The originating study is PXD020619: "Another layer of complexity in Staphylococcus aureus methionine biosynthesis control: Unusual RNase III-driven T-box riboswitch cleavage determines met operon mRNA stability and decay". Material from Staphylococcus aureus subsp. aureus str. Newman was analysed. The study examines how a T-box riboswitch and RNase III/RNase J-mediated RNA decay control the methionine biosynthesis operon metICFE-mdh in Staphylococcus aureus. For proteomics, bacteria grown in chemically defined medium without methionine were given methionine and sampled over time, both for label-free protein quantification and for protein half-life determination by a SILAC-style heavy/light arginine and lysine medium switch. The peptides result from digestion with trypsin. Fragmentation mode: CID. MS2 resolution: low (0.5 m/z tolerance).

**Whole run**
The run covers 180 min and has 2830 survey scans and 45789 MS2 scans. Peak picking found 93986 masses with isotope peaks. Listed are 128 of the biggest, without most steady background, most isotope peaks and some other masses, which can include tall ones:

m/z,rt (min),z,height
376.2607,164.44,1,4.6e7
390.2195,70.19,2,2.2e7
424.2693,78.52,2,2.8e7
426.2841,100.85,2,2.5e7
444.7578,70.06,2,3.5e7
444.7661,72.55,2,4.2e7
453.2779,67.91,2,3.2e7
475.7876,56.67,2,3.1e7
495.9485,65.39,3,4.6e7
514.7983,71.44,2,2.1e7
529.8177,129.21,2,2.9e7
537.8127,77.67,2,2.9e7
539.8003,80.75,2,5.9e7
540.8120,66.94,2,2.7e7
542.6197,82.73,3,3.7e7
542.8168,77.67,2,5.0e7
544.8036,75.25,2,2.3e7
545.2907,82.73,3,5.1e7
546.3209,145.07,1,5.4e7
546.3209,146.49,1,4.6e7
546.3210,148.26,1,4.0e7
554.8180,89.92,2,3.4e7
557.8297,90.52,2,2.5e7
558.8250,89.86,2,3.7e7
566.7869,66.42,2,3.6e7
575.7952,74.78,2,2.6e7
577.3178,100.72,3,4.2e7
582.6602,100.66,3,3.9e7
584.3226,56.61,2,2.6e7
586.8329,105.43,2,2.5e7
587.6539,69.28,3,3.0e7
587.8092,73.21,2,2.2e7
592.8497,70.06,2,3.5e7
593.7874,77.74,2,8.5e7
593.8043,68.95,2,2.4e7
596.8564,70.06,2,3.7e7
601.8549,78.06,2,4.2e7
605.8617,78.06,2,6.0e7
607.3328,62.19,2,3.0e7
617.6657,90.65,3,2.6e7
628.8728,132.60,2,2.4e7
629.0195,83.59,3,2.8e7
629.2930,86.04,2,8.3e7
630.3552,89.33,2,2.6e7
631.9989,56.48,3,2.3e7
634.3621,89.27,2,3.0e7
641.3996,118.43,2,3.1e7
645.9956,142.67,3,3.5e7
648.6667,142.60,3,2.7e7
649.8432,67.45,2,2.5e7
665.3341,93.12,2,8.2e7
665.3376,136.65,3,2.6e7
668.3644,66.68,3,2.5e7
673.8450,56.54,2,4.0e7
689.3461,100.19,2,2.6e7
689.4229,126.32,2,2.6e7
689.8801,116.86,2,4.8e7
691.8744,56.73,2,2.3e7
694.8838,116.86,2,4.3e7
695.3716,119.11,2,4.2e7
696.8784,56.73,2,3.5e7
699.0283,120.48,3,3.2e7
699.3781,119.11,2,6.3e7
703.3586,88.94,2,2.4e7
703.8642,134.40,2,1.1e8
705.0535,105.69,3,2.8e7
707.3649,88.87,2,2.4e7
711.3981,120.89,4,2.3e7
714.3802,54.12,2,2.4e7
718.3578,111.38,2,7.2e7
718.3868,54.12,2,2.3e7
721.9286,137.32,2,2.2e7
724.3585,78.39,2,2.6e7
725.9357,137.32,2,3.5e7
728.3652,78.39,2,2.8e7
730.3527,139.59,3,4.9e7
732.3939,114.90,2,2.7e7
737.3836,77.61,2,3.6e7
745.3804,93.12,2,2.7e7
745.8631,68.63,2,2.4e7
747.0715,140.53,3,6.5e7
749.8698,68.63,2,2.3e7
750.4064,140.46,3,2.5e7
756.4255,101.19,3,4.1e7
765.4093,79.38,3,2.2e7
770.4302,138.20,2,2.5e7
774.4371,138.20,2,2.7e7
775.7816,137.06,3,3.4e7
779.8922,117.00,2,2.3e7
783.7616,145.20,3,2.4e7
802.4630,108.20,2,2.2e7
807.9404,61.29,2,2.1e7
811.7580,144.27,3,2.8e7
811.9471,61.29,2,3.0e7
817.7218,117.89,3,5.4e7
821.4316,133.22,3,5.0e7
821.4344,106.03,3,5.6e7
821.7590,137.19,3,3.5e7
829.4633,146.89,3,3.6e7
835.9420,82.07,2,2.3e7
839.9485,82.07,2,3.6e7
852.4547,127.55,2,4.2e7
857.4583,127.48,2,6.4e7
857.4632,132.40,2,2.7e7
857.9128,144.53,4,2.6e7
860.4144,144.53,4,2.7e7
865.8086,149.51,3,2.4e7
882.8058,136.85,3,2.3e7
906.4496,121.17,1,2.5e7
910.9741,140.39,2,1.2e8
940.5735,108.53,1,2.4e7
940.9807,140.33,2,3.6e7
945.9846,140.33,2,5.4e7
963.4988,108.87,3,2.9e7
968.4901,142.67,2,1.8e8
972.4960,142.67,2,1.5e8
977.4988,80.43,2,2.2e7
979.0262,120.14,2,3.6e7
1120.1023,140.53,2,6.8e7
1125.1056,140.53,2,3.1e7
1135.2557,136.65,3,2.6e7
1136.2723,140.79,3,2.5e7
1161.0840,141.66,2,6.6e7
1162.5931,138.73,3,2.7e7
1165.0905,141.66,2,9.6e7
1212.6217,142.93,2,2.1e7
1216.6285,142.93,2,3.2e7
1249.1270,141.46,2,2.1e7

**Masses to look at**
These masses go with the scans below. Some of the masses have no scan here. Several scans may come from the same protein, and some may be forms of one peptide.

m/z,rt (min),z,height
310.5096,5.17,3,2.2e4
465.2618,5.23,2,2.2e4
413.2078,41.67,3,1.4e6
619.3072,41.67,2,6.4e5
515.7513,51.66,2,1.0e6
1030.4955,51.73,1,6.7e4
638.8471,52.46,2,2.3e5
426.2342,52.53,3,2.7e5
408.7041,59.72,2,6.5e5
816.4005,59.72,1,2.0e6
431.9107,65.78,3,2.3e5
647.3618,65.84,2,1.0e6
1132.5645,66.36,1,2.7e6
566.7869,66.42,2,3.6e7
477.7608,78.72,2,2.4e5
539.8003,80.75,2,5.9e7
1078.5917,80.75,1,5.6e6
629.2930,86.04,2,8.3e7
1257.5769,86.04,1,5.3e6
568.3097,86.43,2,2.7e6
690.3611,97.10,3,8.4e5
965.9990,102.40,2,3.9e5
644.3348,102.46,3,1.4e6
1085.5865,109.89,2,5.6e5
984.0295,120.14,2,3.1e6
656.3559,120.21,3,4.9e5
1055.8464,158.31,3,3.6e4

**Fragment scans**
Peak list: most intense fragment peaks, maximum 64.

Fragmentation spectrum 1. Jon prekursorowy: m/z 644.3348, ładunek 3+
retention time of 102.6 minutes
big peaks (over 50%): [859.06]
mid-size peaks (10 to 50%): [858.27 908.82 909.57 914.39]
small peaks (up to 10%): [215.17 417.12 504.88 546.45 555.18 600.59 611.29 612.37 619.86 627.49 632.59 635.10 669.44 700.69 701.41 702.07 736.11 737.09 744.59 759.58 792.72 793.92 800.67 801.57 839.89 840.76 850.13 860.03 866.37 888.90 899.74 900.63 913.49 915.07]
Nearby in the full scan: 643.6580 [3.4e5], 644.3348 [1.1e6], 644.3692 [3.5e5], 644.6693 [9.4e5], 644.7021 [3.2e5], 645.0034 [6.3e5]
Proposed sequence: ITDEAYETFLK(+8)NEIAR(+10) (99%)
Assignments: 859.06 y14++, 909.57 y15++, 737.09 y12++, 701.41 y11++, 801.57 y13++, 900.63 y15-H2O++, 555.18 y9++, 850.13 y14-H2O++

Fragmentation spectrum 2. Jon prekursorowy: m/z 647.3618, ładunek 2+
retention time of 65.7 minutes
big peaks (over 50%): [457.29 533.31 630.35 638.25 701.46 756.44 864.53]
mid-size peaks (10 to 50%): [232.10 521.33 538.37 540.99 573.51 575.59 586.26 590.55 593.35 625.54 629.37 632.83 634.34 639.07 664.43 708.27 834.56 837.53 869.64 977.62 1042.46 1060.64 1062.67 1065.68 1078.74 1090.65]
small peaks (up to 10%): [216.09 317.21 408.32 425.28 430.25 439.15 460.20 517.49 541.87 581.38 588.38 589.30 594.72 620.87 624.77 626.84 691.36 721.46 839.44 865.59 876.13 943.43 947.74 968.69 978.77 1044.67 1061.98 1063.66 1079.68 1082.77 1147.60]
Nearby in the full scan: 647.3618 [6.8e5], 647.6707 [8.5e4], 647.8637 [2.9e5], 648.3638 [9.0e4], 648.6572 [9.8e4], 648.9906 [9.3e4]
Proposed sequence: SKTLYAGIIDGR (99%)
Assignments: 638.25 prec-H2O++, 864.53 y8, 630.35 y6, 701.46 y7, 1078.74 y10, 1062.67 b10, 977.62 y9, 1060.64 y10-H2O, 573.51 y5, 664.43 b6, 593.35 b5, 834.56 b8, 232.10 y2, 216.09 b2, 460.20 y4, 865.59 y8 M+1, 430.25 b4, 1079.68 y10 M+1, 721.46 b7, 1063.66 b10 M+1, 947.74 b9, 1044.67 b10-H2O, 317.21 b3, 978.77 y9 M+1

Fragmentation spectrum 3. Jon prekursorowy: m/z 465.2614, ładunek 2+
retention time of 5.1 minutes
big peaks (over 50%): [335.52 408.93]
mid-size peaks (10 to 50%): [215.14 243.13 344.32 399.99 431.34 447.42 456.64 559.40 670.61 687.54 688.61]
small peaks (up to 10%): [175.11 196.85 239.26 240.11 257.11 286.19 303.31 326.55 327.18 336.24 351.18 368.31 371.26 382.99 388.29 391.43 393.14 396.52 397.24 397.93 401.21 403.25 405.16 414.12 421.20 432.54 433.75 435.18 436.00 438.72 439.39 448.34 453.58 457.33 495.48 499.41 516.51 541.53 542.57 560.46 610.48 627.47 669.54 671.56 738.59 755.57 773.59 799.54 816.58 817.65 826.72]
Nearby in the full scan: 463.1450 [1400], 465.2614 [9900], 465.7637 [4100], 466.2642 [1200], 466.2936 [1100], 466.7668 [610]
Proposed sequence: IEQQQKR (99%)
Assignments: 408.93 y6++, 687.54 y5, 344.32 y5++, 456.64 prec-H2O++, 399.99 y6-H2O++, 559.40 y4, 243.13 b2, 688.61 y5 M+1, 215.14 a2, 431.34 y3, 816.58 y6, 303.31 y2, 175.11 y1, 799.54 y6-NH3, 560.46 y4 M+1, 627.47 b5, 371.26 b3, 499.41 b4, 755.57 b6, 817.65 y6 M+1

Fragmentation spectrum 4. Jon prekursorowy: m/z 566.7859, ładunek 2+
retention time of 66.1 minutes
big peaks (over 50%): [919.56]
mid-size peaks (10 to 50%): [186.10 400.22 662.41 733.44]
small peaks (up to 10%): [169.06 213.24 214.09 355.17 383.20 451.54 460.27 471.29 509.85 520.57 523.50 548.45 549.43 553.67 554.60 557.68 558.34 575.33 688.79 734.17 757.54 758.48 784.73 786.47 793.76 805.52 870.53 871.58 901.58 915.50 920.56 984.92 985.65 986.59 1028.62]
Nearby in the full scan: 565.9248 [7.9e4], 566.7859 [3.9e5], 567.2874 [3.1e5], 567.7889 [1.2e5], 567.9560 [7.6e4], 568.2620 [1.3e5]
Proposed sequence: NVWASDIEAK (99%)
Assignments: 919.56 y8, 733.44 y7, 662.41 y6, 400.22 b3, 186.10 a2, 557.68 prec-H2O++, 214.09 b2, 460.27 y4, 920.56 y8 M+1, 471.29 b4, 509.85 y9++, 575.33 y5, 915.50 b8, 786.47 b7

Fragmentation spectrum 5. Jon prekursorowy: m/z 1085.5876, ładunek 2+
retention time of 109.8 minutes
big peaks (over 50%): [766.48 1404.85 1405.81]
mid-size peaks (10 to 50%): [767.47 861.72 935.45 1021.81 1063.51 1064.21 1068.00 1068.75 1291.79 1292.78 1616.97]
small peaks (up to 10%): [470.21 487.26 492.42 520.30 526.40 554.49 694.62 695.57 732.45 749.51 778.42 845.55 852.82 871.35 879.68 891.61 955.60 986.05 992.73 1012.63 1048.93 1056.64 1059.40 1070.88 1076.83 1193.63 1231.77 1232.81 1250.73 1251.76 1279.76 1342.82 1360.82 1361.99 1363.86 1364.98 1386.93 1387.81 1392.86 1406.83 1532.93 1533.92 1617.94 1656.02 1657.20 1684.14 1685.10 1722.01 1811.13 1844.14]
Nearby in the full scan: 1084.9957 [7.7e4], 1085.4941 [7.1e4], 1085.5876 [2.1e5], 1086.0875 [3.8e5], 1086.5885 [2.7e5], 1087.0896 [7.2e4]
Proposed sequence: (cam)-RLNLPDLPTTTIGSFPQSR (35%); alternatively anything else (65%)
Assignments: 766.48 b6, 1404.85 y13, 1405.81 y13 M+1, 767.47 b6 M+1, 861.72 b7-H2O, 1291.79 y12, 1616.97 y15, 1292.78 y12 M+1, 1386.93 y13-H2O, 1617.94 y15 M+1, 879.68 b7, 1364.98 a12, 1684.14 b15, 1392.86 b12, 891.61 y8, 778.42 y7, 749.51 b6-NH3, 1279.76 b11, 1656.02 a15, 554.49 b4, 1844.14 y17, 992.73 y9, 487.26 y4, 526.40 a4

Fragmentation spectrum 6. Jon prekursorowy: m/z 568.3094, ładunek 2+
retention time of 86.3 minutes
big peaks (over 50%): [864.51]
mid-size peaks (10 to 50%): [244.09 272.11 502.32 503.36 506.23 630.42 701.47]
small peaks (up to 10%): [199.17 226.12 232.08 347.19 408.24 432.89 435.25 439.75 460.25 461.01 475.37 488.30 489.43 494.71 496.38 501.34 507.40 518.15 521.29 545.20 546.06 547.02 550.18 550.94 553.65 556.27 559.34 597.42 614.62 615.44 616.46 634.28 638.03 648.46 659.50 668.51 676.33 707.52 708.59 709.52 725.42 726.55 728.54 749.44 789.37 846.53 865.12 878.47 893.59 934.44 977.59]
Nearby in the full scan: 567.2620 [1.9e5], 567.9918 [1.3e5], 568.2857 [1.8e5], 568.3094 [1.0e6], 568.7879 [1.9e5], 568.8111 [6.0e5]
Against scan 2, the neutral mass is about 158.10 Da lighter. Shared peaks include scan 2's y2, y4, y6, y7 and y8. Moved by the same mass: scan 2's b4 to 272.11 (b2 here), b5 to 435.25 (b3 here), b6 to 506.23 (b4 here), b8 to 676.33 (b6 here), b9 to 789.37 (b7 here).
Proposed sequence: (cam)-TLYAGIIDGR (75%); alternatively anything else (25%)
Assignments: 864.51 y8, 630.42 y6, 701.47 y7, 244.09 a2, 272.11 b2, 506.23 b4, 460.25 y4, 435.25 b3, 559.34 prec-H2O++, 676.33 b6, 347.19 y3, 489.43 y9++, 545.20 b5-H2O, 232.08 y2, 789.37 b7, 507.40 b4 M+1

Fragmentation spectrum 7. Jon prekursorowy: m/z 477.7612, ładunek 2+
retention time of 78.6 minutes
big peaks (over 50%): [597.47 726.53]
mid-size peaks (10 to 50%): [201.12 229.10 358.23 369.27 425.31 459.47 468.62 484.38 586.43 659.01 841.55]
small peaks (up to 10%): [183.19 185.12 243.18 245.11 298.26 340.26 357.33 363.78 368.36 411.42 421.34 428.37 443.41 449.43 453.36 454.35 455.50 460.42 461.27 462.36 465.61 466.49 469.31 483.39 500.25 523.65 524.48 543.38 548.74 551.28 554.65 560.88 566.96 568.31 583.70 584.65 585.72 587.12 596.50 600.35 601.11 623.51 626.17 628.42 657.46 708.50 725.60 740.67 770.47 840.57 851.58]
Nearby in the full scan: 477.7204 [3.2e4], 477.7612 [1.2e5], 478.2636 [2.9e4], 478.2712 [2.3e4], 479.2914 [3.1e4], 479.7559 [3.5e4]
Proposed sequence: LDELDALR(+10) (99%)
Assignments: 726.53 y6, 597.47 y5, 484.38 y4, 468.62 prec-H2O++, 229.10 b2, 841.55 y7, 358.23 b3, 369.27 y3, 586.43 b5, 201.12 a2, 453.36 b4-H2O, 298.26 y2, 185.12 y1, 568.31 b5-H2O, 770.47 b7, 708.50 y6-H2O, 657.46 b6, 340.26 b3-H2O

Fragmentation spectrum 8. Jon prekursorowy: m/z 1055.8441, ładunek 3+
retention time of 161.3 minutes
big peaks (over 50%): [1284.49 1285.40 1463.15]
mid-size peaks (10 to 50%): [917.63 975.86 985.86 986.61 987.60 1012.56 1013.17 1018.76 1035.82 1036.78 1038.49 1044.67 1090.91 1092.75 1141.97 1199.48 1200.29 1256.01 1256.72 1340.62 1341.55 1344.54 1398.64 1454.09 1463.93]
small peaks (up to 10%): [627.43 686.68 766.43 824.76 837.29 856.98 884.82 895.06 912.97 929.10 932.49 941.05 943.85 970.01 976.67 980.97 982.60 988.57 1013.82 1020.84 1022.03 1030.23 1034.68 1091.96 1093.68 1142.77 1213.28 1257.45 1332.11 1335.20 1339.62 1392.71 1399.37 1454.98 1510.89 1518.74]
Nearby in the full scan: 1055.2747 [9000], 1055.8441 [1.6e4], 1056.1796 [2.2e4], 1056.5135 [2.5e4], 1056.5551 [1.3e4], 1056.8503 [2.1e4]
Proposed sequence: IQEDIGLDVLVHGEFERNDMVEFFGEK (99%)
Assignments: 1284.49 y22++, 1463.15 y25++, 986.61 y8, 1199.48 y20++, 1398.64 y24++, 975.86 b17++ or y25+++, 917.63 y15++, 1256.01 y21++, 1141.97 y19++, 985.86 y16++, 987.60 y8 M+1, 1035.82 y17++, 1090.91 b19++, 1340.62 y23++, 1518.74 b14, 627.43 y5

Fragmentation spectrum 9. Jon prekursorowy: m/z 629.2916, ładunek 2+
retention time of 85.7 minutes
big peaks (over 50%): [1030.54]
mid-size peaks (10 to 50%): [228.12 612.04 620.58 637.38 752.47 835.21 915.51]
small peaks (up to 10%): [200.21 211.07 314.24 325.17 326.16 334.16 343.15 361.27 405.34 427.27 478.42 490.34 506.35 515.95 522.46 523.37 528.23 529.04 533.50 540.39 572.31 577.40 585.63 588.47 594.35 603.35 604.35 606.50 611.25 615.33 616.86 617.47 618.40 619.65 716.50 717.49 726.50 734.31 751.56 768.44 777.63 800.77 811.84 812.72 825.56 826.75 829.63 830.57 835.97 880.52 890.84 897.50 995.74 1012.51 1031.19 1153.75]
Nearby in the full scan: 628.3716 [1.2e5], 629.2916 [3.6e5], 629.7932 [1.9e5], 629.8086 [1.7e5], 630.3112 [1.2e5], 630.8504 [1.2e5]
Proposed sequence: NLDYDFESVR (99%)
Assignments: 1030.54 y8, 915.51 y7, 752.47 y6, 228.12 b2, 620.58 prec-H2O++, 637.38 y5, 572.31 y9++, 200.21 a2, 490.34 y4, 506.35 b4, 343.15 b3, 361.27 y3, 1012.51 y8-H2O, 768.44 b6, 603.35 b5-H2O, 326.16 b3-NH3, 478.42 a4, 325.17 b3-H2O

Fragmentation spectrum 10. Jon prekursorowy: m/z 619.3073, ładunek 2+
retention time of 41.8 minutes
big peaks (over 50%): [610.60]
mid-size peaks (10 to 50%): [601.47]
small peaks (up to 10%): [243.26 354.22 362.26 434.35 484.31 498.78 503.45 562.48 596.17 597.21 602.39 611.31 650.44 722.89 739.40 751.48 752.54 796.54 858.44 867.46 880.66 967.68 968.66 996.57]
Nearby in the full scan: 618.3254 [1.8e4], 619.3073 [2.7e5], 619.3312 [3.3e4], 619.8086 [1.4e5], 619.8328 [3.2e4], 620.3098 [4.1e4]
Proposed sequence: QIEAGDFDKSK (99%)
Assignments: 610.60 prec-H2O++, 996.57 y9, 796.54 y7, 362.26 y3, 354.22 b3-NH3, 858.44 b8-H2O

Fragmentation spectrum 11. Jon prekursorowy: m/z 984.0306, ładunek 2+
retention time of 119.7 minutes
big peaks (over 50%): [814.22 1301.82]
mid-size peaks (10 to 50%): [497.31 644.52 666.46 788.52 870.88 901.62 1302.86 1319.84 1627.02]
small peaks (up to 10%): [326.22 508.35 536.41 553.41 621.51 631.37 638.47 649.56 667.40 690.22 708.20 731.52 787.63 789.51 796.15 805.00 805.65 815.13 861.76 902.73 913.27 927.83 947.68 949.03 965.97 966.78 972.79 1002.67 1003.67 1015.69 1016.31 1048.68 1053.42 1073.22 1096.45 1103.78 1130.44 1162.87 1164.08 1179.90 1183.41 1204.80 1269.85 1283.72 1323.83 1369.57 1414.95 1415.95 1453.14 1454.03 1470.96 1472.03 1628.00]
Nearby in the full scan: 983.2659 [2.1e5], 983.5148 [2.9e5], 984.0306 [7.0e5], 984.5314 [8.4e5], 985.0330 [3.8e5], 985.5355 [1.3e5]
Proposed sequence: LNLPDLPTTTIGSFPQSR(+10) (99%)
Assignments: 814.22 y15++, 1301.82 y12, 870.88 y16++, 1302.86 y12 M+1, 788.52 y7, 497.31 y4, 666.46 b6, 644.52 y5, 901.62 y8, 1627.02 y15, 789.51 y7 M+1, 1002.67 y9, 708.20 y13++, 1414.95 y13, 536.41 b5-NH3, 1628.00 y15 M+1, 1103.78 y10, 553.41 b5, 649.56 b6-NH3, 731.52 y6, 638.47 a6, 667.40 b6 M+1, 1179.90 b11, 1162.87 b11-NH3, 1454.03 b14-NH3, 1323.83 b13, 1003.67 y9 M+1, 1470.96 b14, 1283.72 y12-H2O, 1415.95 y13 M+1, 902.73 y8 M+1, 1048.68 b10-H2O, 1204.80 y11, 947.68 b9-H2O

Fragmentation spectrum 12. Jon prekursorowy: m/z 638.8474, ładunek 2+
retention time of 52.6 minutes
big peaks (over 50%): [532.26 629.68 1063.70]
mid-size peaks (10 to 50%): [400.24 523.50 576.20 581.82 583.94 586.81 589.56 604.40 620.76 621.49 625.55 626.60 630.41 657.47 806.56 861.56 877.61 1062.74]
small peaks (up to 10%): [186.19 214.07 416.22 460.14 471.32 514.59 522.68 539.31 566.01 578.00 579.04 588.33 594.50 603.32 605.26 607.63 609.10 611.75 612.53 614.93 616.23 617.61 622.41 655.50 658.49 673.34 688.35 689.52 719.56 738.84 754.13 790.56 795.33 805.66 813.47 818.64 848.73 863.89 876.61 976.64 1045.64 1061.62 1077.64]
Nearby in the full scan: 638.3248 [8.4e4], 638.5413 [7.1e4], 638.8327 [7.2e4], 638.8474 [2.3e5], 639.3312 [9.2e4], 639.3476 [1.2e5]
Compared with scan 4, this peptide measures about 144.12 Da heavier. Recurring here: scan 4's b2, b3 and b4. Moved by the same mass: scan 4's y4 to 604.40 (y5 here), y5 to 719.56 (y6 here), y6 to 806.56 (y7 here), y7 to 877.61 (y8 here), y8 to 1063.70 (y9 here).
Proposed sequence: NVWASDIEAK(+8)K(+8) (99%)
Assignments: 532.26 y9++, 1063.70 y9, 629.68 prec-H2O++, 877.61 y8, 806.56 y7, 523.50 y9-H2O++, 581.82 y10++, 400.24 b3, 604.40 y5, 471.32 b4, 214.07 b2, 719.56 y6, 1045.64 y9-H2O, 673.34 b6, 605.26 y5 M+1, 186.19 a2, 655.50 b6-H2O

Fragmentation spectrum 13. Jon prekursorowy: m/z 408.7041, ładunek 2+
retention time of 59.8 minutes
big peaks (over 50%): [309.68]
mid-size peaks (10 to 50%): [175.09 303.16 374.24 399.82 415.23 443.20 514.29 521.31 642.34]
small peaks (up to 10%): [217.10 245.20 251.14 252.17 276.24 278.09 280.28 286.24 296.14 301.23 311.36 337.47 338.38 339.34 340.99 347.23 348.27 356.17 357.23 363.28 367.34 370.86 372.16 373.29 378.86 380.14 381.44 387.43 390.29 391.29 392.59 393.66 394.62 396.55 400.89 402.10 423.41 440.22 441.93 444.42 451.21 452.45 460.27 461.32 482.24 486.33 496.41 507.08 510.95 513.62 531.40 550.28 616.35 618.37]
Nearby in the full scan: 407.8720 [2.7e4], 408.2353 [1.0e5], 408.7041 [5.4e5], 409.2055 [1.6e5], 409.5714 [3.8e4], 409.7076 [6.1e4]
Proposed sequence: (pyro)-QSPFAQR (99%)
Assignments: 309.68 y5++, 399.82 prec-H2O++, 374.24 y3, 303.16 y2, 514.29 b5, 443.20 b4, 642.34 b6, 175.09 y1, 521.31 y4, 415.23 a4, 296.14 b3, 357.23 y3-NH3, 278.09 b3-H2O, 356.17 y3-H2O, 618.37 y5, 486.33 a5

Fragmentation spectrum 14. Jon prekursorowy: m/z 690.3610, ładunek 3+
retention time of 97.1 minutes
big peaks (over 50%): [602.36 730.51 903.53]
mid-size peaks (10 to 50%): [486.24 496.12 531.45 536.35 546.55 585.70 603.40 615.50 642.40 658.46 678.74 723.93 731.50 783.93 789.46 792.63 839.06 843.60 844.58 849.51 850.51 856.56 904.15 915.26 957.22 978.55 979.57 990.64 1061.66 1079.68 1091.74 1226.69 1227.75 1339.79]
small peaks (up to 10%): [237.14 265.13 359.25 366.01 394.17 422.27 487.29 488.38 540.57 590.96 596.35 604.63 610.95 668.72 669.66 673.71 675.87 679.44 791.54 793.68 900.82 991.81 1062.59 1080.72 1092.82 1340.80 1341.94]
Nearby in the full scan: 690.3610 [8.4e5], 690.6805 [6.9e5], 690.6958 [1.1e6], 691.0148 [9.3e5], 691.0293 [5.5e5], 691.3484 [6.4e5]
Proposed sequence: RITDEAYETFLKNEIAR (99%)
Assignments: 903.53 b15-H2O++, 602.36 y5, 730.51 y6, 792.63 y13++, 843.60 y7, 546.55 y9++, 486.24 b4, 978.55 b8, 849.51 b7, 731.50 y6 M+1, 615.50 b5, 990.64 y8, 844.58 y7 M+1, 1339.79 b11, 603.40 y5 M+1, 1079.68 b9, 1091.74 y9, 531.45 b9-H2O++, 850.51 b7 M+1, 1226.69 b10, 658.46 a6, 957.22 y16++, 496.12 y8++, 979.57 b8 M+1, 1340.80 b11 M+1, 488.38 y4, 422.27 y7++, 1080.72 b9 M+1, 900.82 y15++, 991.81 y8 M+1, 487.29 b4 M+1, 359.25 y3, 540.57 b9++, 610.95 y10++, 366.01 y6++, 1092.82 y9 M+1, 791.54 b13++

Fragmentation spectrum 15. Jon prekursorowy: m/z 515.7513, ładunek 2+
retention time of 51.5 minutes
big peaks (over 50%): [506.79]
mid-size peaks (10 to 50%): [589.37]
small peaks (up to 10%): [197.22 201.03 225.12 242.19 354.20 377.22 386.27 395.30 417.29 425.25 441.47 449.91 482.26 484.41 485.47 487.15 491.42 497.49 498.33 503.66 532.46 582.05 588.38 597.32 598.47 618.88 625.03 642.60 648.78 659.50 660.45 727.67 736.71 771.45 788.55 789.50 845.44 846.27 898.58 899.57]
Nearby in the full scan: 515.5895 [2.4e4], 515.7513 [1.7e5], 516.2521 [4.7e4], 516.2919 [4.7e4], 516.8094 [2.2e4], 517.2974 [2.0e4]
Proposed sequence: QIEAGDFDK(+8) (99%)
Assignments: 506.79 prec-H2O++, 589.37 y5, 660.45 y6, 789.50 y7, 354.20 b3-NH3, 425.25 b4-NH3, 417.29 y3, 532.46 y4, 225.12 b2-NH3

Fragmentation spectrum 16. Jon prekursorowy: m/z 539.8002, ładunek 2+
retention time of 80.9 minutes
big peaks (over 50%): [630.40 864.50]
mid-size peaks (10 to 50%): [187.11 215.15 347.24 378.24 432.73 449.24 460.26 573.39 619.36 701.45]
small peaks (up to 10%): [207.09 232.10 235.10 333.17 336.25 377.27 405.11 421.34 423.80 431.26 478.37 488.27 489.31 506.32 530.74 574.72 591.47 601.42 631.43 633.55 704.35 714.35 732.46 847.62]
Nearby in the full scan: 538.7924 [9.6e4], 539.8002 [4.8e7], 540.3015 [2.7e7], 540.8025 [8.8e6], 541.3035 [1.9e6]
Against scan 2, the neutral mass is about 215.12 Da lighter. Shared peaks include that scan's y2, y4, y5, y6, y7 and y8. Shifted by that mass: scan 2's b4 to 215.15 (b2 here), b5 to 378.24 (b3 here), b6 to 449.24 (b4 here), b7 to 506.32 (b5 here), b8 to 619.36 (b6 here).
Proposed sequence: TLYAGIIDGR (99%)
Assignments: 864.50 y8, 630.40 y6, 701.45 y7, 460.26 y4, 432.73 y8++, 619.36 b6, 187.11 a2, 215.15 b2, 449.24 b4, 378.24 b3, 573.39 y5, 347.24 y3, 732.46 b7, 530.74 prec-H2O++, 601.42 b6-H2O, 431.26 b4-H2O, 847.62 b8, 232.10 y2, 506.32 b5, 488.27 b5-H2O, 714.35 b7-H2O, 591.47 a6, 631.43 y6 M+1, 489.31 b5-H2O M+1

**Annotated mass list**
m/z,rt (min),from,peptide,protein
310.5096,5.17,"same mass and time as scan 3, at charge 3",IEQQQKR,metE
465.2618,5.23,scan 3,IEQQQKR,metE
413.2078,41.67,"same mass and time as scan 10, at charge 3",QIEAGDFDKSK,metE
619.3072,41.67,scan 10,QIEAGDFDKSK,metE
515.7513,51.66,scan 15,QIEAGDFDK(+8),metE
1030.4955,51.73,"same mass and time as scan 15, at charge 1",QIEAGDFDK(+8),metE
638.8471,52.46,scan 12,NVWASDIEAK(+8)K(+8),metE
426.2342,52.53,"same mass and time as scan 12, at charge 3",NVWASDIEAK(+8)K(+8),metE
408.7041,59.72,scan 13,(pyro)-QSPFAQR,metE
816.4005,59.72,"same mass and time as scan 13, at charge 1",(pyro)-QSPFAQR,metE
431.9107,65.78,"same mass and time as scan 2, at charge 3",SKTLYAGIIDGR,metE
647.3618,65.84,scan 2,SKTLYAGIIDGR,metE
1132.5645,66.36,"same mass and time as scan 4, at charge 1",NVWASDIEAK,metE
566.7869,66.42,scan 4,NVWASDIEAK,metE
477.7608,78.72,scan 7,LDELDALR(+10),metE
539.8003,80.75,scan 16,TLYAGIIDGR,metE
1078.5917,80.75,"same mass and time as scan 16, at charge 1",TLYAGIIDGR,metE
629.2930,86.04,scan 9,NLDYDFESVR,metE
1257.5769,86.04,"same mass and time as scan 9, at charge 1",NLDYDFESVR,metE
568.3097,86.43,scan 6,(cam)-TLYAGIIDGR (uncertain),"metE, if the peptide is right"
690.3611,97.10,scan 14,RITDEAYETFLKNEIAR,metE
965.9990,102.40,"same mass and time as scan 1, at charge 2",ITDEAYETFLK(+8)NEIAR(+10),metE
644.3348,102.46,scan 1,ITDEAYETFLK(+8)NEIAR(+10),metE
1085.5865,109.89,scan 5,(cam)-RLNLPDLPTTTIGSFPQSR (only a guess),"metE, if the peptide is right"
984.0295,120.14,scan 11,LNLPDLPTTTIGSFPQSR(+10),metE
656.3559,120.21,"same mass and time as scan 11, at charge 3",LNLPDLPTTTIGSFPQSR(+10),metE
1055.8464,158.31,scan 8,IQEDIGLDVLVHGEFERNDMVEFFGEK,metE

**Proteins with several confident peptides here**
- Scans 1, 2, 3, 4, 7, 8, 9, 10, 11, 12, 13, 14, 15 and 16: 14 peptides of 5-methyltetrahydropteroyltriglutamate--homocysteine methyltransferase (metE, A6QE38). These scans cover residues 269-300, 348-355, 383-392, 396-427, 440-456 and 460-486 of its 742 residues. Scans 5 and 6 may belong here too.